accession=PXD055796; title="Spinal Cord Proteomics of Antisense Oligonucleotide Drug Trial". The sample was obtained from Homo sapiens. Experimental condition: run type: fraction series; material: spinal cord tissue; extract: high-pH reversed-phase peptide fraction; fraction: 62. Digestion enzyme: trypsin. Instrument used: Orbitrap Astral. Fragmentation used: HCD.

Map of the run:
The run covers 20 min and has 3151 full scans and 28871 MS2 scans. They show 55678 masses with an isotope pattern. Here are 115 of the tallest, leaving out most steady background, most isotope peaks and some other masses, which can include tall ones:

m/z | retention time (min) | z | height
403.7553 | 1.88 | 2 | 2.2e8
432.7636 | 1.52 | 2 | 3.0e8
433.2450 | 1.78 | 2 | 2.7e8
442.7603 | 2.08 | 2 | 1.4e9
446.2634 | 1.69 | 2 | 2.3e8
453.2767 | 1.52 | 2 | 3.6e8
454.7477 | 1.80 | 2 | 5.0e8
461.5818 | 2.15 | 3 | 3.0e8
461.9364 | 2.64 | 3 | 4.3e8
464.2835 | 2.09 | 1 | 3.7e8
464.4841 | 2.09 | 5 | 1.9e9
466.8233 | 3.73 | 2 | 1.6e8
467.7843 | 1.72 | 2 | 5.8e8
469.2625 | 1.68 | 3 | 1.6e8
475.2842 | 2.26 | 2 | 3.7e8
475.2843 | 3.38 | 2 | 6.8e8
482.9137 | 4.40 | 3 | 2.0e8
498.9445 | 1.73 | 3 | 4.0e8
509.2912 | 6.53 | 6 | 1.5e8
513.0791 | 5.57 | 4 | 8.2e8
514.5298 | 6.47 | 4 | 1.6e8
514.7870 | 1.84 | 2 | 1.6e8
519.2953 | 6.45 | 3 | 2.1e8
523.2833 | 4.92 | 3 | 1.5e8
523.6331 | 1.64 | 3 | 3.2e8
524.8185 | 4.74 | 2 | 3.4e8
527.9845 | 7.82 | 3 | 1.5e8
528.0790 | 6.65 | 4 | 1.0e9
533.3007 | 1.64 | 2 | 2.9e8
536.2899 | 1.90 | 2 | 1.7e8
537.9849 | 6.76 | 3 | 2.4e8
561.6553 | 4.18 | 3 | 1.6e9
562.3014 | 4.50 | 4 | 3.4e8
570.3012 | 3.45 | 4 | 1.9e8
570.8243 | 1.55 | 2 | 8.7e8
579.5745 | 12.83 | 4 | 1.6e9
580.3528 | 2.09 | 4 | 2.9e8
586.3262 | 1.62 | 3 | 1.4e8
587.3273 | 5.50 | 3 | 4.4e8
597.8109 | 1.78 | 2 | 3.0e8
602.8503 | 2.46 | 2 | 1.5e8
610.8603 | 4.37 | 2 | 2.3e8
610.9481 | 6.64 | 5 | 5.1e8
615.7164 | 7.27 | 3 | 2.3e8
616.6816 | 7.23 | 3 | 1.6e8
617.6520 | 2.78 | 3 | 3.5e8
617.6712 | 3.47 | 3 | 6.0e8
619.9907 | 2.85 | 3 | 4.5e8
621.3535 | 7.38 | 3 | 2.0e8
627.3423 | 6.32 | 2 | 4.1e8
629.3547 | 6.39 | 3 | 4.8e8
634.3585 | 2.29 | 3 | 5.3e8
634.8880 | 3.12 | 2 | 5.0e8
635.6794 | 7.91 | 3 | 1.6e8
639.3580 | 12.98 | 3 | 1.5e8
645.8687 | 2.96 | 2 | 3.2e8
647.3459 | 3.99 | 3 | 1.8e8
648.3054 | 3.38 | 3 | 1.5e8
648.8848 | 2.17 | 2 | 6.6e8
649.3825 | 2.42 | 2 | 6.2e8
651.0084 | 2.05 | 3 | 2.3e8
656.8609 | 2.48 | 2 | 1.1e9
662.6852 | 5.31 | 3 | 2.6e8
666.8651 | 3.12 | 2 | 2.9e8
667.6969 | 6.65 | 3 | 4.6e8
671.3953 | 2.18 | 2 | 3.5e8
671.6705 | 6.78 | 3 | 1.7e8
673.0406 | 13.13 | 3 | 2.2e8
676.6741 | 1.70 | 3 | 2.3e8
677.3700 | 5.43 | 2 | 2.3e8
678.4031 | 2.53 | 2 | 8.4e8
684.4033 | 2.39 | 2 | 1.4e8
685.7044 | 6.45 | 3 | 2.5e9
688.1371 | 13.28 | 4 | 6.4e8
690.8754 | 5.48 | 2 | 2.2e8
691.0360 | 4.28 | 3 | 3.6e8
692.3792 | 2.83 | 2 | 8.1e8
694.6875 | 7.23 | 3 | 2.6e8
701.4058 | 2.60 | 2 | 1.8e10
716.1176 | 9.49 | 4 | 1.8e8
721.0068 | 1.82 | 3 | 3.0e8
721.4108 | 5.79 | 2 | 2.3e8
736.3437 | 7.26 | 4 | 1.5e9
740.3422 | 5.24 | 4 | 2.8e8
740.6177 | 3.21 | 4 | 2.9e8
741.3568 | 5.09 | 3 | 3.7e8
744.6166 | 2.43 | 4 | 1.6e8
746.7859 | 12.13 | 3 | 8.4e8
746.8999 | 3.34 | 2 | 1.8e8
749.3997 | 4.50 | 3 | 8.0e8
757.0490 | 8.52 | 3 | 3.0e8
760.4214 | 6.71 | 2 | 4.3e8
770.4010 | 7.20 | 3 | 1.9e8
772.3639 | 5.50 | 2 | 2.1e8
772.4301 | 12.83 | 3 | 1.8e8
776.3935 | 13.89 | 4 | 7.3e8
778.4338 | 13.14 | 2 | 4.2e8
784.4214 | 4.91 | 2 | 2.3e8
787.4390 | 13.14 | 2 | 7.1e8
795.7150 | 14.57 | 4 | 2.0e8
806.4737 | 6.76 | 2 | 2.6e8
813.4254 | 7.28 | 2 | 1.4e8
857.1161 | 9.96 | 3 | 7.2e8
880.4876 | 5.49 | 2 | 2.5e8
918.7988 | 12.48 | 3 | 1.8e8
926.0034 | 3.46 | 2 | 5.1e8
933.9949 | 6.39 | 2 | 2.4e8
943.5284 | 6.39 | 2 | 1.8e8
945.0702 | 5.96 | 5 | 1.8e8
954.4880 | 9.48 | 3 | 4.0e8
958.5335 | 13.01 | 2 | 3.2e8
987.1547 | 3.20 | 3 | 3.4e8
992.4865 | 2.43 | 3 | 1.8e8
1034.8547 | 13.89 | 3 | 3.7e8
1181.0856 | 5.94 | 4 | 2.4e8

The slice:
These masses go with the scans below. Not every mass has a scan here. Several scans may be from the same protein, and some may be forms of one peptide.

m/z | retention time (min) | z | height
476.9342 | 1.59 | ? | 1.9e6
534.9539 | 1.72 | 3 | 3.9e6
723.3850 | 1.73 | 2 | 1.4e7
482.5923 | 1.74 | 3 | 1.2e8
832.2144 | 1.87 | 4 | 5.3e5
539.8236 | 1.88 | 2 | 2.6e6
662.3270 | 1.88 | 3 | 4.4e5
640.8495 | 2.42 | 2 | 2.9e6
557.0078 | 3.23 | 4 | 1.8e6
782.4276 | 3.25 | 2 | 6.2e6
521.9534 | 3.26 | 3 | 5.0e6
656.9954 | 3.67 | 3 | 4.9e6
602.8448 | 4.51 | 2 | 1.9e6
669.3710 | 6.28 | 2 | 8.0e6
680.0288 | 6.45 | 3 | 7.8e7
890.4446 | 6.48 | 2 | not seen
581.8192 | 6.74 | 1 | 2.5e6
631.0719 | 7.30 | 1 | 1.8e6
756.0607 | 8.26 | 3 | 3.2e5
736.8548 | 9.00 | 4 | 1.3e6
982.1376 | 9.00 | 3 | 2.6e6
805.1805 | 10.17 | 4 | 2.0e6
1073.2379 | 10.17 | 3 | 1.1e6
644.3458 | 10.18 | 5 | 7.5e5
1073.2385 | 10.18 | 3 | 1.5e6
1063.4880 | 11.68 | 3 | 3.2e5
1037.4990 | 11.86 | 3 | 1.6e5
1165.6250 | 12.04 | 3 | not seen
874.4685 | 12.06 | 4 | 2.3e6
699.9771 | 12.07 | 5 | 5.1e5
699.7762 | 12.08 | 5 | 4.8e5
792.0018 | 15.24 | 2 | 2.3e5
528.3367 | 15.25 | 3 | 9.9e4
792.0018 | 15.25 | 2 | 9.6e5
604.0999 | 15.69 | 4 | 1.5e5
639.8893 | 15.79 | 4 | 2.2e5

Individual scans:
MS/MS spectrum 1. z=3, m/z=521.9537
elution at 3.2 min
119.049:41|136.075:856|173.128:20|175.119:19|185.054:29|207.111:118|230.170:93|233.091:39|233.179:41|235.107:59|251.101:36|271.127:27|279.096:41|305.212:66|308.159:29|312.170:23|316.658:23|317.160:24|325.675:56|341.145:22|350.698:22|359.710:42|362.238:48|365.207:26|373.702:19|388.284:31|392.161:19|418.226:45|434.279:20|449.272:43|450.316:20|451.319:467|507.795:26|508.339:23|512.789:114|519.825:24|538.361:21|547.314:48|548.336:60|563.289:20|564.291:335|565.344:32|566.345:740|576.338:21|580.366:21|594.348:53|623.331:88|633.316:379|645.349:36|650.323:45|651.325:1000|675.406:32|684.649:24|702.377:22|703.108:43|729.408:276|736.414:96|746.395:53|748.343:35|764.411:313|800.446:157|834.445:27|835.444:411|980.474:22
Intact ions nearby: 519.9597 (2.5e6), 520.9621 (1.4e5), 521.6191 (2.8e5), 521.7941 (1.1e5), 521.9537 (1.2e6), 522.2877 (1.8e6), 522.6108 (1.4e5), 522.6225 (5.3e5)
Possible peptides:
* [+304.2071]-GSDSIAYDK[+304.2071]	firm
Annotation: 136.08 imm Y, 207.11 internal AY-CO, 235.11 internal AY, 251.10 internal YD-CO, 279.10 internal YD, 305.21 tag ion, 362.24 b1+, 365.21 y3++, 449.27 b2+, 451.32 y1+, 548.34 y2-H2O+, 564.29 b3+, 566.35 y2+, 623.33 a4+, 633.32 b4-H2O+, 651.33 b4+, 729.41 y3+, 736.41 a5+, 746.40 b5-H2O+, 764.41 b5+, 800.45 y4+, 835.44 b6+

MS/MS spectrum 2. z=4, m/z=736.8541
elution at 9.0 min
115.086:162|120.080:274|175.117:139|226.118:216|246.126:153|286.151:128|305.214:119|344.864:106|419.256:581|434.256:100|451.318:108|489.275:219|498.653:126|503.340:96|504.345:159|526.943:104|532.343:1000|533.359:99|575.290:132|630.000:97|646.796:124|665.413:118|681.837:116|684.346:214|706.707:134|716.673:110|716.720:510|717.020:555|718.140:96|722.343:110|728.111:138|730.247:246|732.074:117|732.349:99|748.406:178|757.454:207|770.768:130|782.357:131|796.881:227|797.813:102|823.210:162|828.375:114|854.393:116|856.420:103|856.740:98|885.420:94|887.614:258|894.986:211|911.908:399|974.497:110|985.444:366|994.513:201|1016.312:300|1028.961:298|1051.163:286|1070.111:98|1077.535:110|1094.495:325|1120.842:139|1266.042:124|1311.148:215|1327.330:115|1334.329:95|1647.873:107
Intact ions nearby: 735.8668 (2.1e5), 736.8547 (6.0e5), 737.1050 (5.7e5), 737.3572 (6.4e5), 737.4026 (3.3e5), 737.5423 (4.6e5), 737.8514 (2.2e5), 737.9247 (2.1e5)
Possible peptides:
* [+304.2071]-NIPQMSFDDTEREPDQTFSLNR	firm
Annotation: 120.08 imm F, 175.12 y1+, 305.21 tag ion, 419.26 b1+, 489.28 y4+, 504.35 a2+, 532.34 b2+, 681.84 y11++, 732.35 precursor-H2O++++, 757.45 b4+, 796.88 y13++, 854.39 y14++, 911.91 y15++, 985.44 y16++, 1028.96 y17++, 1077.54 y9+, 1094.50 y18++

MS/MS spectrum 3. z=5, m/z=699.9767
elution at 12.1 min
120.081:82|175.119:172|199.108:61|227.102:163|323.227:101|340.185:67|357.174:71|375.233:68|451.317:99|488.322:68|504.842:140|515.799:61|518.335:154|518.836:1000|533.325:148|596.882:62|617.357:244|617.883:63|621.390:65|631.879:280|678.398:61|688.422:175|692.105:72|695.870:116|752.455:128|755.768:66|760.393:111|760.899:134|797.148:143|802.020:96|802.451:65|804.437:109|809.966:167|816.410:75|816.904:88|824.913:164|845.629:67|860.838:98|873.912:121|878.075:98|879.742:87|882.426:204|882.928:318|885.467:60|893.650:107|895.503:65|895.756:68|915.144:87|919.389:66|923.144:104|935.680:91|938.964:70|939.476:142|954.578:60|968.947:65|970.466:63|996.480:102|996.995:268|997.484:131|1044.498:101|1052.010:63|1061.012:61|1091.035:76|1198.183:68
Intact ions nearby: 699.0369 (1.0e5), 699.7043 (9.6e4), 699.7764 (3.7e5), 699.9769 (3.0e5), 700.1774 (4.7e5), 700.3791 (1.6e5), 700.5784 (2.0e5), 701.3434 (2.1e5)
Possible peptides:
* [+304.2071]-LDAK[+304.2071]PELQDLDEEFRENNIEIVTR with an M+1 precursor	firm
Annotation: 120.08 imm F, 175.12 y1+, 199.11 internal PE-CO, 227.10 internal PE, 340.19 internal PEL, 357.17 internal LQD, 375.23 y3+, 488.32 y4+, 518.84 b4++, 533.33 b2+, 617.36 y5+, 631.88 b6++, 688.42 b7++, 695.87 y11++, 752.46 b8++, 760.39 y12++, 760.90 y12++ isotope, 809.97 b9++, 816.41 y13-NH3++, 816.90 y13-NH3++ isotope, 824.91 y13++, 873.91 y14-NH3++, 882.43 y14++, 882.93 y14++ isotope, 938.96 y15++, 996.48 y16++, 1052.01 y17-NH3++

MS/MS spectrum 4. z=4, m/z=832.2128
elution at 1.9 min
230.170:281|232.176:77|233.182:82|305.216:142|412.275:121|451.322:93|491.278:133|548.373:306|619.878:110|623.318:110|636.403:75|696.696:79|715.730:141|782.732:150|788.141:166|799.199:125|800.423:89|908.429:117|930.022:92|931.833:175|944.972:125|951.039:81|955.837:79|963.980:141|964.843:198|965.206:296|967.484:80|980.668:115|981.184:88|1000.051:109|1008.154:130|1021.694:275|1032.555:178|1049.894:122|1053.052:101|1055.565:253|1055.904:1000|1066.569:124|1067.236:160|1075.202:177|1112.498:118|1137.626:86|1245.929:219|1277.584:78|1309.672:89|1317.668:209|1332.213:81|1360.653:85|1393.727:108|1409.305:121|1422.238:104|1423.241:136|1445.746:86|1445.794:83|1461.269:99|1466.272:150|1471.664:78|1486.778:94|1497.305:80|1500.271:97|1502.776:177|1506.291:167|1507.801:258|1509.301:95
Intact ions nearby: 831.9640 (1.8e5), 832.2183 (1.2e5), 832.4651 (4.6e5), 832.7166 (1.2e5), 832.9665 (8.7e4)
Possible peptides:
* [+304.2071]-GEK[+304.2071]EEEDK[+304.2071]DDEEK[+304.2071]PK[+304.2071]	firm
Annotation: 305.22 tag ion, 451.32 y1+, 491.28 b2+, 548.37 y2+, 619.88 y5++, 696.70 b10+++, 715.73 y10+++, 782.73 b12+++, 980.67 y3+, 1000.05 y9-NH3++, 1137.63 y11++, 1409.31 y13-H2O++

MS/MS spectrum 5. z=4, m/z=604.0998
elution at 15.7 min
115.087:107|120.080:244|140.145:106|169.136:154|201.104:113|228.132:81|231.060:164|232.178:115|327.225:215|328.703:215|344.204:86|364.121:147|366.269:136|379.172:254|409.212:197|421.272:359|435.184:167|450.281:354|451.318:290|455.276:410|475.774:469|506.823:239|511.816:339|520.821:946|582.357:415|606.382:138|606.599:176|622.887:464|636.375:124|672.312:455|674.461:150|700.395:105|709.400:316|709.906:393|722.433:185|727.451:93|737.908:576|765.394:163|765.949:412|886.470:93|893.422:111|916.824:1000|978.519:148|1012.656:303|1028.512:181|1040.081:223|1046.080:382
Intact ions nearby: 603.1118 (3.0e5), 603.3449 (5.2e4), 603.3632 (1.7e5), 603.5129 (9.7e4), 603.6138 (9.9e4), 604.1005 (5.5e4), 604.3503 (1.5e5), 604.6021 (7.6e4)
Possible peptides:
* [+304.2071]-LTHAISIFTEGILMMK[+304.2071]	good
Annotation: 120.08 imm F, 328.70 b3++, 435.18 internal FTEG, 451.32 y1+, 455.28 b6-H2O++, 511.82 b7-H2O++, 520.82 b7++, 582.36 y2+, 700.40 b10-H2O++, 709.40 b10++, 709.91 b10++ isotope, 737.91 b11++

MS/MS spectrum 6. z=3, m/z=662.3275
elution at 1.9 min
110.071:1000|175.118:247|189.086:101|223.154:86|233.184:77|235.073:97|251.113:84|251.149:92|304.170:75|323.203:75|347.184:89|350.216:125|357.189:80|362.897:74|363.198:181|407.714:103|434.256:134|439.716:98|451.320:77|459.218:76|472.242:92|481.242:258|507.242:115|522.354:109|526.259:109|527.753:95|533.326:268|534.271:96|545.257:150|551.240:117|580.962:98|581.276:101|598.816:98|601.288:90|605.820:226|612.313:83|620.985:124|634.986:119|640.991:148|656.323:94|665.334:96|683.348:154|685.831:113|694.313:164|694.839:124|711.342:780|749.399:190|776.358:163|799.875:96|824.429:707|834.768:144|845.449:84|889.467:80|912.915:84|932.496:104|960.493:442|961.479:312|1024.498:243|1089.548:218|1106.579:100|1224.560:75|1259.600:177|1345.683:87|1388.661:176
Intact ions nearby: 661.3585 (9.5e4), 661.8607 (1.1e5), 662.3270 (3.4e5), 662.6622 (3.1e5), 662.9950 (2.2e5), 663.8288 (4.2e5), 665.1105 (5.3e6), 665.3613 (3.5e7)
Possible peptides:
* [+304.2071]-EVESM[+15.9949]GAHLNAYSTR	firm
Annotation: 110.07 imm H, 175.12 y1+, 189.09 internal ST, 223.15 internal HL-CO, 235.07 internal SM[+15.9949], 251.15 internal HL, 363.20 y3+, 434.26 b1+, 472.24 y8-H2O++, 481.24 y8++, 526.26 y4+, 533.33 b2+, 581.28 b8++, 640.99 precursor-CH4SO+++, 656.32 precursor-H2O+++, 685.83 b10-H2O++, 694.31 y6-NH3+, 694.84 b10++, 711.34 y6+, 749.40 b4+, 776.36 y14++, 824.43 y7+, 960.49 b7-CH4SO+, 961.48 y8+, 1024.50 b7+, 1089.55 y10+, 1259.60 y12-CH4SO+, 1388.66 b10+

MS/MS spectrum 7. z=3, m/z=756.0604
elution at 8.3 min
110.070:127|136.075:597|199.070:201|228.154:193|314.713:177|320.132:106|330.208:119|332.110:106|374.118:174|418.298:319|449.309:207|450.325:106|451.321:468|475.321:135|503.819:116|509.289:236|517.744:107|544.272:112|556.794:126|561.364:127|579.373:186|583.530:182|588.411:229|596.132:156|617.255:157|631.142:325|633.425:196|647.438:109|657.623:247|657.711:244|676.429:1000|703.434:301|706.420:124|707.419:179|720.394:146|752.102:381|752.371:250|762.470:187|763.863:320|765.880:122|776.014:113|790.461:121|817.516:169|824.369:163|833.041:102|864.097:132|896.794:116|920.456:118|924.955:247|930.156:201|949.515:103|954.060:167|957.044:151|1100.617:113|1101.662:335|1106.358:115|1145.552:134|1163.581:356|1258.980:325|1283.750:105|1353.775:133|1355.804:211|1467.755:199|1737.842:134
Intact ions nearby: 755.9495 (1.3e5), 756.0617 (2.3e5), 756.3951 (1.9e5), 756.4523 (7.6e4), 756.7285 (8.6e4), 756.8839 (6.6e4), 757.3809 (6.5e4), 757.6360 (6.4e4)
Possible peptides:
* [+304.2071]-LGLDSEEDYYTPQK[+304.2071]	firm
Annotation: 136.08 imm Y, 330.21 y3-NH3++, 332.11 internal DSE, 374.12 internal EED, 418.30 b1+, 451.32 y1+, 475.32 b2+, 579.37 y2+, 588.41 b3+, 676.43 y3+, 703.43 b4+, 762.47 a5+, 790.46 b5+, 924.96 y13++, 1145.55 b8-H2O+, 1163.58 b8+

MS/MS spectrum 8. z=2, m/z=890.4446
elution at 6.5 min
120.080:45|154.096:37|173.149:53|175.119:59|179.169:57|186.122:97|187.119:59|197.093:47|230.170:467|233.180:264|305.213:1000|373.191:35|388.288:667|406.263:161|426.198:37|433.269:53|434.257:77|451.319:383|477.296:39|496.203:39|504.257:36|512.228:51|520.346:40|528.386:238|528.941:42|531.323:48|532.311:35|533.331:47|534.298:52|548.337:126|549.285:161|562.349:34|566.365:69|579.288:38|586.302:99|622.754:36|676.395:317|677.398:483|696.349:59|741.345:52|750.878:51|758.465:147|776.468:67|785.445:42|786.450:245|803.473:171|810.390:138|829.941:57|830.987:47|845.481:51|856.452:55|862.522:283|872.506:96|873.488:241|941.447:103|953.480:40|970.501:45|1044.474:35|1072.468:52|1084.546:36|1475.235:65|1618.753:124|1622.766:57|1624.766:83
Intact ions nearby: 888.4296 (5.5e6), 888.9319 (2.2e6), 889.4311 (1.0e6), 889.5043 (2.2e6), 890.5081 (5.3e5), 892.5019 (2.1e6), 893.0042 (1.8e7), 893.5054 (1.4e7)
Possible peptides:
* [+304.2071]-Q[+0.9840]DFNMMEQK[+304.2071]	firm
Annotation: 120.08 imm F, 305.21 tag ion, 406.26 a1+, 434.26 b1+, 451.32 y1+, 549.29 b2+, 562.35 y2-NH3+, 696.35 b3+, 810.39 b4+, 941.45 b5+, 953.48 y5-NH3+, 970.50 y5+, 1044.47 a6+, 1072.47 b6+, 1084.55 y6+

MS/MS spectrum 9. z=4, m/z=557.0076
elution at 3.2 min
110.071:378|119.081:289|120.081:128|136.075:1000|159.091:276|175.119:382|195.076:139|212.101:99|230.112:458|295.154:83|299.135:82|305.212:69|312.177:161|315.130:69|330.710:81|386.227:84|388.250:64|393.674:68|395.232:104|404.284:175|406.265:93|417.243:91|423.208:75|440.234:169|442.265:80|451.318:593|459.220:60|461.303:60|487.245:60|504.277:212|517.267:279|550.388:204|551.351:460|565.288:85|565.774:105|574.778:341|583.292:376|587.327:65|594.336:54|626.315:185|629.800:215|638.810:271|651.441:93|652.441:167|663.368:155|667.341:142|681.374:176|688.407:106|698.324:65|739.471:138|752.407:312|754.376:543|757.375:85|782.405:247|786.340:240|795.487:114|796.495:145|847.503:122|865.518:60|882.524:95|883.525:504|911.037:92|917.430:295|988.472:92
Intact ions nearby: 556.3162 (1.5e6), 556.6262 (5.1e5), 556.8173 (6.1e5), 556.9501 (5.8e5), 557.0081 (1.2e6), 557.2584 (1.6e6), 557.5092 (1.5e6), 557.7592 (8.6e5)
Possible peptides:
* [+304.2071]-VFHTEDDQYC[+57.0215]WQHR	firm
Annotation: 110.07 imm H, 120.08 imm F, 136.08 imm Y, 159.09 imm W, 175.12 y1+, 295.15 y2-NH3+, 305.21 tag ion, 312.18 y2+, 386.23 b4-H2O++, 393.67 y5++, 395.23 b4++, 404.28 b1+, 423.21 y3-NH3+, 440.23 y3+, 517.27 b6++, 551.35 b2+, 565.77 b7-H2O++, 574.78 b7++, 626.32 y4+, 629.80 b8-H2O++, 638.81 b8++, 688.41 b3+, 786.34 y5+

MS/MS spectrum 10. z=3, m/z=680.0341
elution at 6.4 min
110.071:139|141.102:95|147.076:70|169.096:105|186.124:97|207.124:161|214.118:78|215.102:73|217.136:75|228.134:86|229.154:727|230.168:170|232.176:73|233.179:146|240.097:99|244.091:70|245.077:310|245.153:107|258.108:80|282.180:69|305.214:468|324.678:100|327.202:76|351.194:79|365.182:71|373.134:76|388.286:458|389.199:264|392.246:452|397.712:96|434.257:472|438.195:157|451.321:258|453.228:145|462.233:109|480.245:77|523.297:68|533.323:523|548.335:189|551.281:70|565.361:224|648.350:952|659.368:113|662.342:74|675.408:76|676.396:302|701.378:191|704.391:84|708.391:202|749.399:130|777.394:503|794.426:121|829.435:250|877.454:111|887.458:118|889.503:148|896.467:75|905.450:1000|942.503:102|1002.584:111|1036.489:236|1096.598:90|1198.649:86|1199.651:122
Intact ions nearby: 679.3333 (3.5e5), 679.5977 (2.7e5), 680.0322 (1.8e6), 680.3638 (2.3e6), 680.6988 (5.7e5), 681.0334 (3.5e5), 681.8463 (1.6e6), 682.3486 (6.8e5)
Possible peptides:
* [+304.2071]-SPPDQPAVPHPPPSTPI	fair
Annotation: 110.07 imm H, 229.15 y2+, 305.21 tag ion, 392.25 b1+, 701.38 b4+, 708.39 y7+, 829.44 b5+, 896.47 b15-H2O++, 942.50 y9+, 1096.60 b8+

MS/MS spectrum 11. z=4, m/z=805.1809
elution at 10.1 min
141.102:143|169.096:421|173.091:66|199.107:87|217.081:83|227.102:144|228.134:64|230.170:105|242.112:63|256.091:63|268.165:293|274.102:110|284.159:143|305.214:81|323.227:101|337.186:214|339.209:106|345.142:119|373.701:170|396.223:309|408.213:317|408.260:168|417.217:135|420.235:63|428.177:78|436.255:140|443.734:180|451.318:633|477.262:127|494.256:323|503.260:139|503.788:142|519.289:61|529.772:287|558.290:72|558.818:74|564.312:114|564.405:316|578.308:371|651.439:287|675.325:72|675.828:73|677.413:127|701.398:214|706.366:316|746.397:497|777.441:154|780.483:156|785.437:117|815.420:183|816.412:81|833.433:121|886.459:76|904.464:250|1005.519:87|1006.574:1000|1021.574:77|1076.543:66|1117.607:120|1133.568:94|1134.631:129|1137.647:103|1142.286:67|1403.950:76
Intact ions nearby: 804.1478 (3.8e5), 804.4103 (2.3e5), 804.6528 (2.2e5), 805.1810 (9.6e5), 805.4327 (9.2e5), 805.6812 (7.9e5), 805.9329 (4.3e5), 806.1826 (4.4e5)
Possible peptides:
* [+304.2071]-GDTPASATAGDTLSVPAPAVQPEESLK[+304.2071]	firm
Annotation: 141.10 internal PA-CO, 169.10 internal PA, 173.09 internal AT, 199.11 internal TP, 217.08 internal DT, 227.10 internal PE, 228.13 internal VQ, 256.09 internal GDT-H2O, 268.17 internal VPA, 274.10 internal GDT, 284.16 internal SVP, 305.21 tag ion, 337.19 internal PAPA, 345.14 internal TAGD, 396.22 internal PAVQ, 436.26 internal PAPAV, 451.32 y1+, 477.26 b2+, 503.79 y6++, 558.82 y7-H2O++, 564.31 internal PAPAVQ, 564.41 y2+, 578.31 b3+, 651.44 y3+, 701.40 y10++, 746.40 b5+, 780.48 y4+, 785.44 y12++, 815.42 b6-H2O+, 833.43 b6+, 886.46 b7-H2O+, 904.46 b7+, 1005.52 b8+, 1006.57 y6+, 1076.54 b9+, 1117.61 y7-NH3+, 1133.57 b10+, 1134.63 y7+

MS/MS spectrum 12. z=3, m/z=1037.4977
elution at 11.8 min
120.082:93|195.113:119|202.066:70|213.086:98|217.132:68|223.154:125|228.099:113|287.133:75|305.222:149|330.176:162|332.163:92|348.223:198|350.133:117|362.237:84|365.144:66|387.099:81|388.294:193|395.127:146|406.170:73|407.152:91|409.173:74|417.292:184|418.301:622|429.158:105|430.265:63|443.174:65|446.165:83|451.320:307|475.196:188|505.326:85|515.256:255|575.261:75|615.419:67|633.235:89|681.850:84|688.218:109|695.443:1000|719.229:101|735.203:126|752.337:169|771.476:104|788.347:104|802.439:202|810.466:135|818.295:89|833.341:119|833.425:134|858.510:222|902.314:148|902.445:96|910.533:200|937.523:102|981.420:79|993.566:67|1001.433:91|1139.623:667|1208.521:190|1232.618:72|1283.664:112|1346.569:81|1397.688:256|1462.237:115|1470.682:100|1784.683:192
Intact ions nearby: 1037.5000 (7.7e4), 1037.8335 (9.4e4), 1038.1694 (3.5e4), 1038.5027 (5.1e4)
Possible peptides:
* [+304.2071]-LPQQSYNFDPDTC[+57.0215]DESVDPFK[+304.2071]	good
Annotation: 120.08 imm F, 348.22 y3++, 365.14 internal SYN, 418.30 b1+, 451.32 y1+, 615.42 a3+, 695.44 y3+, 771.48 b4+, 810.47 y4+, 858.51 b5+, 1397.69 b9+

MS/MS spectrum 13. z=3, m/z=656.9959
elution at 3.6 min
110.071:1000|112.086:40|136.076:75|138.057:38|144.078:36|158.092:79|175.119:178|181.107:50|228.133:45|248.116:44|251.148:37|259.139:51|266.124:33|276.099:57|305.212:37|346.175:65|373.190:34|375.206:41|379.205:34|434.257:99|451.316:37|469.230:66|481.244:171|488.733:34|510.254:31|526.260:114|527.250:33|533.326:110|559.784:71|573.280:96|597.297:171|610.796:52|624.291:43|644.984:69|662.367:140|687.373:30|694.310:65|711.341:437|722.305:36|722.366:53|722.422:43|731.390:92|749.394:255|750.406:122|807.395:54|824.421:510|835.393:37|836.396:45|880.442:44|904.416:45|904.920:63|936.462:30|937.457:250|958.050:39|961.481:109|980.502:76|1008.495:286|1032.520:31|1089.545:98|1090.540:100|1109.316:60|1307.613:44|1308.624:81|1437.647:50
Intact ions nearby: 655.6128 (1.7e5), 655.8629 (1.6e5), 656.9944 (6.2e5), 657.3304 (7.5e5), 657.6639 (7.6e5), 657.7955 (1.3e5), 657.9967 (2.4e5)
Compared with scan 6, the neutral mass is about 15.99 Da lighter. Recurring here: that scan's b4+, y1+, y4+, y6+, y7+, y8+, y8++ and y10+. Shifted by that mass, divided by the ion's charge: that scan's b7+ to 1008.50, b8++ to 573.28.
Possible peptides:
* [+304.2071]-EVESMGAHLNAYSTR	firm
Annotation: 110.07 imm H, 112.09 imm R-NH3, 136.08 imm Y, 158.09 y1-NH3+, 175.12 y1+, 228.13 internal LN, 251.15 internal HL, 259.14 y2-NH3+, 266.12 internal GAH, 276.10 internal SMG, 305.21 tag ion, 346.18 y3-NH3+, 379.21 internal GAHL, 434.26 b1+, 481.24 y8++, 526.26 y4+, 533.33 b2+, 573.28 b8++, 597.30 y5+, 610.80 y11++, 662.37 b3+, 694.31 y6-NH3+, 711.34 y6+, 722.37 b11++, 731.39 b4-H2O+, 749.39 b4+, 807.40 y7-NH3+, 824.42 y7+, 880.44 b5+, 937.46 b6+, 961.48 y8+, 980.50 a7+, 1008.50 b7+, 1032.52 y9+, 1089.55 y10+, 1090.54 y10+ isotope, 1307.61 y12+

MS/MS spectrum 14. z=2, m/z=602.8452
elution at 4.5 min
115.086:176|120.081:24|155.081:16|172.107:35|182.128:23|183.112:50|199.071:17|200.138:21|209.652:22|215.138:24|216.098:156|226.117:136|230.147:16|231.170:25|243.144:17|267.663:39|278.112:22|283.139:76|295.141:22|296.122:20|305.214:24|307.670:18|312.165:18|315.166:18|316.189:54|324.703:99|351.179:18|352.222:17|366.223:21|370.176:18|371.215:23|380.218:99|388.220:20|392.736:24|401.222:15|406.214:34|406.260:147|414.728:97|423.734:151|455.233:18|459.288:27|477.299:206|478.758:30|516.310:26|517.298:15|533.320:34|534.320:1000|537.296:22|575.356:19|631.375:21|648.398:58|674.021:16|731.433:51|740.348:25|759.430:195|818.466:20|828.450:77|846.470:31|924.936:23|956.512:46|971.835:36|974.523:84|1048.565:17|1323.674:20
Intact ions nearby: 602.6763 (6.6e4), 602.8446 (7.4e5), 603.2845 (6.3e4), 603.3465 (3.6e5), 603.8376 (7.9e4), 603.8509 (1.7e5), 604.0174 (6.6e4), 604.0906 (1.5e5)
Possible peptides:
* [+304.2071]-TAGPQSQVL	firm
Annotation: 155.08 internal GP, 216.10 internal QS, 226.12 internal PQ, 231.17 y2+, 283.14 internal GPQ, 305.21 tag ion, 315.17 internal SQV, 406.26 b1+, 459.29 b2-H2O+, 477.30 b2+, 516.31 b3-H2O+, 534.32 b3+, 631.38 b4+, 731.43 a5+, 759.43 b5+, 818.47 a6+, 828.45 b6-H2O+, 846.47 b6+, 956.51 b7-H2O+, 974.52 b7+

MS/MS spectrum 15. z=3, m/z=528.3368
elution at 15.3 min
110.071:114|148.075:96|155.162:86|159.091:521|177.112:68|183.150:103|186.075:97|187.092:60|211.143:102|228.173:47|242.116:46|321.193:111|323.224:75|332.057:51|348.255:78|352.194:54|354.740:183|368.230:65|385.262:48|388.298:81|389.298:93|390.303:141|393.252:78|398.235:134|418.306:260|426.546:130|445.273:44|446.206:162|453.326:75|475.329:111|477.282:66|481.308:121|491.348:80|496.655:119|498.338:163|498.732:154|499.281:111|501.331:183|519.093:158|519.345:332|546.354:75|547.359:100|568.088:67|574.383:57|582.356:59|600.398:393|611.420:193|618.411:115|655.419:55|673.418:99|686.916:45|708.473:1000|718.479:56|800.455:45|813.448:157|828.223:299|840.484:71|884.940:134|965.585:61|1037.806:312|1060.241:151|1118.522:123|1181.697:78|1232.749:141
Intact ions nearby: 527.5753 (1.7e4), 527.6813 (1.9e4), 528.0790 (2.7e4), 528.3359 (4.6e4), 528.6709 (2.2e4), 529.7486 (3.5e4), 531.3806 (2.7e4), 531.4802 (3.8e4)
Possible peptides:
* [+304.2071]-LTVWAPLLPLR	firm
Annotation: 159.09 imm W, 183.15 internal PL-CO, 211.14 internal PL, 354.74 y6++, 368.23 y3-NH3+, 390.30 a1+, 481.31 y4-NH3+, 491.35 a2+, 498.34 y4+, 501.33 b2-H2O+, 519.35 b2+, 600.40 b3-H2O+, 611.42 y5+, 618.41 b3+, 708.47 y6+, 965.59 y8+

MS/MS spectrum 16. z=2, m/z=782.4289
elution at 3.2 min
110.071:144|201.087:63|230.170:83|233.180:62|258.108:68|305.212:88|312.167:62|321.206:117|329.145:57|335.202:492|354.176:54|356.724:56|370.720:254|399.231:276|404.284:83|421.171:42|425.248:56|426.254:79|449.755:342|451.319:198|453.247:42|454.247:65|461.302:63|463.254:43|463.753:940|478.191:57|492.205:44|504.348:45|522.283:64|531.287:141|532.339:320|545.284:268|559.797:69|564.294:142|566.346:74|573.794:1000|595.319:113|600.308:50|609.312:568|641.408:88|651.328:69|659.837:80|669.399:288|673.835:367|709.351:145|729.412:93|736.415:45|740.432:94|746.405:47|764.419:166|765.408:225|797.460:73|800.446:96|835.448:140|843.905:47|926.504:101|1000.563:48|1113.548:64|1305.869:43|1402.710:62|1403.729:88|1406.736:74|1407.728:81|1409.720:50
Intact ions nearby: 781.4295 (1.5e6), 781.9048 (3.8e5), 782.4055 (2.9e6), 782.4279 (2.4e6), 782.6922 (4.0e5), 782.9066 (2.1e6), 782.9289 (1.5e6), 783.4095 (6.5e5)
The same neutral mass as scan 1, in a different charge state and at about the same time. The peaks in common include that scan's b3+, b4+, b6+, y1+, y2+, y3+ and y4+.
Possible peptides:
* [+304.2071]-GSDSIAYDK[+304.2071]	good
Annotation: 305.21 tag ion, 451.32 y1+, 564.29 b3+, 566.35 y2+, 651.33 b4+, 729.41 y3+, 746.41 b5-H2O+, 800.45 y4+, 835.45 b6+, 1000.56 y6+, 1113.55 b8+

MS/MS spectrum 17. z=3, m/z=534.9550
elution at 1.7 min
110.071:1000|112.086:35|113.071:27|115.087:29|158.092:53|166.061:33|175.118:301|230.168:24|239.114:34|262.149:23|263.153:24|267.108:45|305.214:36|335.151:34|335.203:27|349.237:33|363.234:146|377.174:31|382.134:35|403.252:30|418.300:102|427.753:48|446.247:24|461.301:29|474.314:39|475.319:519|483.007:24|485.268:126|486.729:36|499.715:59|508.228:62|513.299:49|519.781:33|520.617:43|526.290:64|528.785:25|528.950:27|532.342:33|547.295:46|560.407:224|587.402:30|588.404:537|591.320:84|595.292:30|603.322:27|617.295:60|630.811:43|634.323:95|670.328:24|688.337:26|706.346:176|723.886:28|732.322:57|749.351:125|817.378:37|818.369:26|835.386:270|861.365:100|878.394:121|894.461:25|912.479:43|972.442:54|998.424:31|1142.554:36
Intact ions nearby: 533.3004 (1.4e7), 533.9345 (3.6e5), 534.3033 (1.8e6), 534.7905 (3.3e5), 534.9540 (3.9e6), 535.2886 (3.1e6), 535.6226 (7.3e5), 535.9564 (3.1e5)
Possible peptides:
* [+304.2071]-LGIHEDSTNR[+0.9840]R	good
* [+304.2071]-LGIHEDSTN[+0.9840]RR	speculative
The peaks do not settle the modification site.
Annotation (first sequence): 110.07 imm H, 112.09 imm R-NH3, 158.09 y1-NH3+, 175.12 y1+, 239.11 internal HE-CO, 267.11 internal HE, 305.21 tag ion, 363.23 b4++, 382.13 internal HED, 418.30 b1+, 427.75 b5++, 446.25 y3+, 475.32 b2+, 485.27 b6++, 499.72 y8-NH3++, 508.23 y8++, 519.78 b7-H2O++, 528.79 b7++, 528.95 precursor-H2O+++, 547.30 y4+, 560.41 a3+, 588.40 b3+, 617.30 y5-NH3+, 634.32 y5+, 732.32 y6-NH3+, 749.35 y6+, 861.37 y7-NH3+, 878.39 y7+, 998.42 y8-NH3+

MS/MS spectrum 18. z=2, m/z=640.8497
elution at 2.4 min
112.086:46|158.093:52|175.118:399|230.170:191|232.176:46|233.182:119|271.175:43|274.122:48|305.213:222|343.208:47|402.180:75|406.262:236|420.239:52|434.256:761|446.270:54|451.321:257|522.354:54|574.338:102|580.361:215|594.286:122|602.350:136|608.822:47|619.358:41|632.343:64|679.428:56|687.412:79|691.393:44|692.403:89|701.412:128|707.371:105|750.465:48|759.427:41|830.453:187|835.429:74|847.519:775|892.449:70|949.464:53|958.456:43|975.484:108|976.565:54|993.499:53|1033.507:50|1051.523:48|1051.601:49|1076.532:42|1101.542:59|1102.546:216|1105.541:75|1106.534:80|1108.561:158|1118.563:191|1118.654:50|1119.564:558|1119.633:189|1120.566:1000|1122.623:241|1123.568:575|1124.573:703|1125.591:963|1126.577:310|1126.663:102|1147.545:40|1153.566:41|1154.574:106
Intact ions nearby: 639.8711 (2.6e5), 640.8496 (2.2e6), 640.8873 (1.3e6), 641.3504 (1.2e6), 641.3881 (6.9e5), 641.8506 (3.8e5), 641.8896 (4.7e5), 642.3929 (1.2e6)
Possible peptides:
* [+304.2071]-EC[+57.0215]LQGTIR	firm
Annotation: 112.09 imm R-NH3, 158.09 y1-NH3+, 175.12 y1+, 271.18 y2-NH3+, 305.21 tag ion, 402.18 internal C[+57.0215]LQ, 406.26 a1+, 434.26 b1+, 446.27 y4+, 594.29 b2+, 632.34 precursor-NH3++, 687.41 y6+, 707.37 b3+, 835.43 b4+, 892.45 b5+, 975.48 b6-H2O+, 993.50 b6+

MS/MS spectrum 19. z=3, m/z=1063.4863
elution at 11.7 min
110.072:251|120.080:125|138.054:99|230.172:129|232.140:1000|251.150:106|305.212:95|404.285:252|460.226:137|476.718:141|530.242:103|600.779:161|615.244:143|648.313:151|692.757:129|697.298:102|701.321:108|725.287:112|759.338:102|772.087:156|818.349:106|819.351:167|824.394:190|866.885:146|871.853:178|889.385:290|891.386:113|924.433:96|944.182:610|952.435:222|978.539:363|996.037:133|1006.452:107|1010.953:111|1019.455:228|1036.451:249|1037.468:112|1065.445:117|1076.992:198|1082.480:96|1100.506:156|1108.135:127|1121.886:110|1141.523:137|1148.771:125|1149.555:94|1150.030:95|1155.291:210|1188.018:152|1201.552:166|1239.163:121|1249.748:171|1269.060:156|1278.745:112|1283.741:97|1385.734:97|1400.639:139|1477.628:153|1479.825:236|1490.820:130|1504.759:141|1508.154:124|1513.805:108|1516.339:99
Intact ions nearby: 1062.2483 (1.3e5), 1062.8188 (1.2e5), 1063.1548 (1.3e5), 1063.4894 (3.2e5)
Possible peptides:
* [+304.2071]-VSC[+57.0215]GDEFTIAATDDNHIFAWGN[+0.9840]GGNGR with an M+2 precursor	tentative
* [+304.2071]-VSC[+57.0215]GDEFTIAATDDNHIFAWGNGGN[+0.9840]GR with an M+2 precursor	speculative
Annotation (first sequence): 110.07 imm H, 120.08 imm F, 232.14 y2+, 305.21 tag ion, 404.29 b1+, 460.23 y5+, 615.24 y7-NH3+, 818.35 y8+, 819.35 y8+ isotope, 889.39 y9+, 924.43 a6+, 952.44 b6+, 1010.95 b16-NH3++, 1019.46 b16++, 1036.45 y10+, 1149.56 y11+, 1400.64 y13+

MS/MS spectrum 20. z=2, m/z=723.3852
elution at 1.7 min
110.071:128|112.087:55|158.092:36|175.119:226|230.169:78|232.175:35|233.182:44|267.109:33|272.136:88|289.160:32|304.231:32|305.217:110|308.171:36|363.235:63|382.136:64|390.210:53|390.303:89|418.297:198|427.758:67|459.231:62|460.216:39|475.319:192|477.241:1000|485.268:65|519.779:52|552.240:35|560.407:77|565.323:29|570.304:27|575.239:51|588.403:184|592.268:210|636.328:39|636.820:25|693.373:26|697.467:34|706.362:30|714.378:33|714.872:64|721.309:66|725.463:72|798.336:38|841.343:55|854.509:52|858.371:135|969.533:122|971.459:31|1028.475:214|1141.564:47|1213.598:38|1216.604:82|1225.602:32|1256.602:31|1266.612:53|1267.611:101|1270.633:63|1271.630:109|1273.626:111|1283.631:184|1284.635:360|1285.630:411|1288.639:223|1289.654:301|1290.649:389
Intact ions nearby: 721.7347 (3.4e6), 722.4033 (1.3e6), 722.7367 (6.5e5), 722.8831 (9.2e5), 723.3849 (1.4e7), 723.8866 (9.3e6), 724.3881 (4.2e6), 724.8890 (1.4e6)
Compared with scan 17, this peptide measures about 157.09 Da lighter. The peaks in common include scan 17's b1+, b2+, b3+, b5++, b6++ and y1+. Shifted by that mass: that scan's y3+ to 289.16 (y2+ here), y4+ to 390.21 (y3+ here), y5+ to 477.24 (y4+ here), y6+ to 592.27 (y5+ here), y7+ to 721.31 (y6+ here).
Possible peptides:
* [+304.2071]-LGIHEDSTNR	firm
Annotation: 110.07 imm H, 112.09 imm R-NH3, 158.09 y1-NH3+, 175.12 y1+, 267.11 internal HE, 272.14 y2-NH3+, 289.16 y2+, 305.22 tag ion, 308.17 internal GIH, 382.14 internal HED, 390.21 y3+, 390.30 a1+, 418.30 b1+, 427.76 b5++, 459.23 y4-H2O+, 460.22 y4-NH3+, 475.32 b2+, 477.24 y4+, 485.27 b6++, 519.78 b7-H2O++, 560.41 a3+, 570.30 b8-H2O++, 575.24 y5-NH3+, 588.40 b3+, 592.27 y5+, 636.33 b9++, 697.47 a4+, 714.38 precursor-H2O++, 714.87 precursor-NH3++, 721.31 y6+, 725.46 b4+, 841.34 y7-NH3+, 854.51 b5+, 858.37 y7+, 969.53 b6+, 971.46 y8+, 1028.48 y9+

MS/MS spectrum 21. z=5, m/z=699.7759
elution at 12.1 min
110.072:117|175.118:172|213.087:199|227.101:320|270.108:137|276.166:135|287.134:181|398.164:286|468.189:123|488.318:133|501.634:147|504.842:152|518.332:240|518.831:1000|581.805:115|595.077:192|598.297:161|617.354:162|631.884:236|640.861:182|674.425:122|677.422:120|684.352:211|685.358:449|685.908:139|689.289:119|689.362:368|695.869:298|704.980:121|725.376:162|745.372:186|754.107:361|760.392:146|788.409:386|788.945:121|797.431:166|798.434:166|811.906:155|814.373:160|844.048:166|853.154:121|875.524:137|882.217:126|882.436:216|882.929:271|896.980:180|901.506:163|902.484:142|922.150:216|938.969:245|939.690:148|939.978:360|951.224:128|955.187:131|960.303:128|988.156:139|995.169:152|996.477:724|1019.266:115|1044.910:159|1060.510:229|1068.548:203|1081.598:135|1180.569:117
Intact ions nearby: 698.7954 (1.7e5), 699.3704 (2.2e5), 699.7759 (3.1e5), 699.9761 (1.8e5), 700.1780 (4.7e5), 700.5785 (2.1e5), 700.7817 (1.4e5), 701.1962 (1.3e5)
Possible peptides:
* [+304.2071]-LDAK[+304.2071]PELQDLDEEFRENNIEIVTR	firm
Annotation: 175.12 y1+, 276.17 y2+, 488.32 y4+, 518.83 b4++, 617.35 y5+, 631.88 b6++, 695.87 y11++, 760.39 y12++, 882.44 y14++, 938.97 y15++, 996.48 y16++, 1060.51 y17++

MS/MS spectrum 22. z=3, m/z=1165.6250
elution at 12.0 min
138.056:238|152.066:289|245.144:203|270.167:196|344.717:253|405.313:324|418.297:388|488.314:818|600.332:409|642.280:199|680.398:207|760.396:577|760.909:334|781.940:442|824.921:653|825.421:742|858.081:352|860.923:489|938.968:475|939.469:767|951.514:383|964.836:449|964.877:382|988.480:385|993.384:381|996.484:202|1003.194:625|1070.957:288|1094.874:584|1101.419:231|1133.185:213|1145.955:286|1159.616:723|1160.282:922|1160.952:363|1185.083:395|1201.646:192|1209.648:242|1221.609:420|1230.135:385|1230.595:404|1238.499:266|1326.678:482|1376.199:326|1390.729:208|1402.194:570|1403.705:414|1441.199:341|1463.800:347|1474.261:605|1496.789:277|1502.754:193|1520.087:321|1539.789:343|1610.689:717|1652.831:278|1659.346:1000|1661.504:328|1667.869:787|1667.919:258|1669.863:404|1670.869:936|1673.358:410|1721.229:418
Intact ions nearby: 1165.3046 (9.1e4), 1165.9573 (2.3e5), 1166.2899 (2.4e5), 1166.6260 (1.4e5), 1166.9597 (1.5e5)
Same neutral mass as scan 21, in a different charge state and at about the same time. Shared peaks include scan 21's y4+, y12++, y15++ and y16++.
Possible peptides:
* [+304.2071]-LDAK[+304.2071]PELQDLDEEFRENNIEIVTR	good
Annotation: 418.30 b1+, 488.31 y4+, 600.33 y5-NH3+, 760.40 y12++, 824.92 y13++, 825.42 y13++ isotope, 938.97 y15++, 939.47 y15++ isotope, 996.48 y16++, 1159.62 precursor-H2O+++, 1221.61 y20-NH3++, 1390.73 y11+, 1502.75 y12-NH3+

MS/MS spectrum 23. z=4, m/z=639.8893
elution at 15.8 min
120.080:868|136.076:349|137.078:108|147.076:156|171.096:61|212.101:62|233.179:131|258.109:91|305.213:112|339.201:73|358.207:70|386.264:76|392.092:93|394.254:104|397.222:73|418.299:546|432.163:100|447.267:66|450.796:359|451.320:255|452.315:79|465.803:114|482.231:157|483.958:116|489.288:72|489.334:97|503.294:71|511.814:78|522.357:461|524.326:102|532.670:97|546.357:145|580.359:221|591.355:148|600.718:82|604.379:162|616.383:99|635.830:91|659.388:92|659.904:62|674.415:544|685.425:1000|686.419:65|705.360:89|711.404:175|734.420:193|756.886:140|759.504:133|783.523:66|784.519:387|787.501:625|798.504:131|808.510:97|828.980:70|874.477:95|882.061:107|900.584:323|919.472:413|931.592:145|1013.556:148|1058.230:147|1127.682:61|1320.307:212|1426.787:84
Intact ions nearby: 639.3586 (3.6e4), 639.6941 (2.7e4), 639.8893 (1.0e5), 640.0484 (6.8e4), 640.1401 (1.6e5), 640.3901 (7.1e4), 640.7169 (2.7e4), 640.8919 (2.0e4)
Possible peptides:
* [+304.2071]-IAGAGLLFVGGGIGGTILYAK[+304.2071]	firm
Annotation: 120.08 imm F, 136.08 imm Y, 305.21 tag ion, 418.30 b1+, 451.32 y1+, 489.33 b2+, 522.36 y2+, 546.36 b3+, 674.42 b5+, 685.43 y3+, 759.50 a6+, 787.50 b6+, 798.50 y4+, 828.98 y14++, 900.58 b7+

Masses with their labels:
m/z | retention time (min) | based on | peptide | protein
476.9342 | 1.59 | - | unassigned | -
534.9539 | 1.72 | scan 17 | [+304.2071]-LGIHEDSTNR[+0.9840]R (site uncertain) | HSP90AB1
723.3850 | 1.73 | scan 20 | [+304.2071]-LGIHEDSTNR | HSP90AB1
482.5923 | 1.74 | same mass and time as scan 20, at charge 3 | [+304.2071]-LGIHEDSTNR | HSP90AB1
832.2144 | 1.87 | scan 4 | [+304.2071]-GEK[+304.2071]EEEDK[+304.2071]DDEEK[+304.2071]PK[+304.2071] | HSP90AB1 (or a close relative)
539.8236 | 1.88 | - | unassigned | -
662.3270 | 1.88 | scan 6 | [+304.2071]-EVESM[+15.9949]GAHLNAYSTR | UQCRC1
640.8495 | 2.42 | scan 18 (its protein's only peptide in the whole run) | [+304.2071]-EC[+57.0215]LQGTIR | RBCK1 (rests on one peptide)
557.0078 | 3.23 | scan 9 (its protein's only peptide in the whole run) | [+304.2071]-VFHTEDDQYC[+57.0215]WQHR | ZC3H7A (rests on one peptide)
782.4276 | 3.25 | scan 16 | [+304.2071]-GSDSIAYDK[+304.2071] | ADD1
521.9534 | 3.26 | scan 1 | [+304.2071]-GSDSIAYDK[+304.2071] | ADD1
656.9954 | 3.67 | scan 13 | [+304.2071]-EVESMGAHLNAYSTR | UQCRC1
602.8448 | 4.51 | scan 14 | [+304.2071]-TAGPQSQVL | ADD1
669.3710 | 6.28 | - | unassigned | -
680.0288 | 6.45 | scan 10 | [+304.2071]-SPPDQPAVPHPPPSTPI (uncertain) | ADD1, if the peptide is right
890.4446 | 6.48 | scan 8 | [+304.2071]-Q[+0.9840]DFNMMEQK[+304.2071] | ADD1
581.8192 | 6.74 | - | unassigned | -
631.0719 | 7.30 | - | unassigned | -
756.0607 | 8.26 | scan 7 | [+304.2071]-LGLDSEEDYYTPQK[+304.2071] | NEK9
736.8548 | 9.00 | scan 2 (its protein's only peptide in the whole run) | [+304.2071]-NIPQMSFDDTEREPDQTFSLNR | PITHD1 (rests on one peptide)
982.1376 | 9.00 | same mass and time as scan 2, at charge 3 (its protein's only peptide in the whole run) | [+304.2071]-NIPQMSFDDTEREPDQTFSLNR | PITHD1 (rests on one peptide)
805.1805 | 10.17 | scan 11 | [+304.2071]-GDTPASATAGDTLSVPAPAVQPEESLK[+304.2071] | a variant or close relative of IMMT
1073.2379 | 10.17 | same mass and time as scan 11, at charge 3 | [+304.2071]-GDTPASATAGDTLSVPAPAVQPEESLK[+304.2071] | a variant or close relative of IMMT
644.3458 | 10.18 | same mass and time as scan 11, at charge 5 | [+304.2071]-GDTPASATAGDTLSVPAPAVQPEESLK[+304.2071] | a variant or close relative of IMMT
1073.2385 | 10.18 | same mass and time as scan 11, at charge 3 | [+304.2071]-GDTPASATAGDTLSVPAPAVQPEESLK[+304.2071] | a variant or close relative of IMMT
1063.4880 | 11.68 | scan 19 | [+304.2071]-VSC[+57.0215]GDEFTIAATDDNHIFAWGN[+0.9840]GGNGR with an M+2 precursor (only a guess) | NEK9, if the peptide is right
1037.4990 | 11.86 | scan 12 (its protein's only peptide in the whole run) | [+304.2071]-LPQQSYNFDPDTC[+57.0215]DESVDPFK[+304.2071] | TACC2 (rests on one peptide)
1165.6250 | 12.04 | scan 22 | [+304.2071]-LDAK[+304.2071]PELQDLDEEFRENNIEIVTR | WASHC5
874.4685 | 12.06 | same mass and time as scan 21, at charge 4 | [+304.2071]-LDAK[+304.2071]PELQDLDEEFRENNIEIVTR | WASHC5
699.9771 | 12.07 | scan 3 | [+304.2071]-LDAK[+304.2071]PELQDLDEEFRENNIEIVTR with an M+1 precursor | WASHC5
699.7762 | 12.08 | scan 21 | [+304.2071]-LDAK[+304.2071]PELQDLDEEFRENNIEIVTR | WASHC5
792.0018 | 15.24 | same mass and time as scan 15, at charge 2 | [+304.2071]-LTVWAPLLPLR | TMEM132A
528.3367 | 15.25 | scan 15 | [+304.2071]-LTVWAPLLPLR | TMEM132A
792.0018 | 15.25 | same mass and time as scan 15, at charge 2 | [+304.2071]-LTVWAPLLPLR | TMEM132A
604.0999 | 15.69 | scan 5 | [+304.2071]-LTHAISIFTEGILMMK[+304.2071] | WASHC5
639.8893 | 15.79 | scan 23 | [+304.2071]-IAGAGLLFVGGGIGGTILYAK[+304.2071] | IMMT

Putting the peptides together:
- Scans 1, 8, 14 and 16: 3 peptides of Alpha-adducin (ADD1, P35611). These scans cover residues 47-55, 132-140 and 516-524 of its 737 residues. Scan 10 may belong here too.
- Scans 3, 5, 21 and 22: 2 peptides of WASH complex subunit 5 (WASHC5, Q12768). These scans cover residues 71-94 and 676-691 of its 1159 residues.
- Scans 4, 17 and 20: 3 peptides of Heat shock protein HSP 90-beta (HSP90AB1, P08238). These scans cover residues 235-249 and 439-449 of its 724 residues. 1 of the peptides could also come from a close relative.
- Scans 11 and 23: 2 peptides of MICOS complex subunit MIC60 (IMMT, Q16891) or of its close relatives.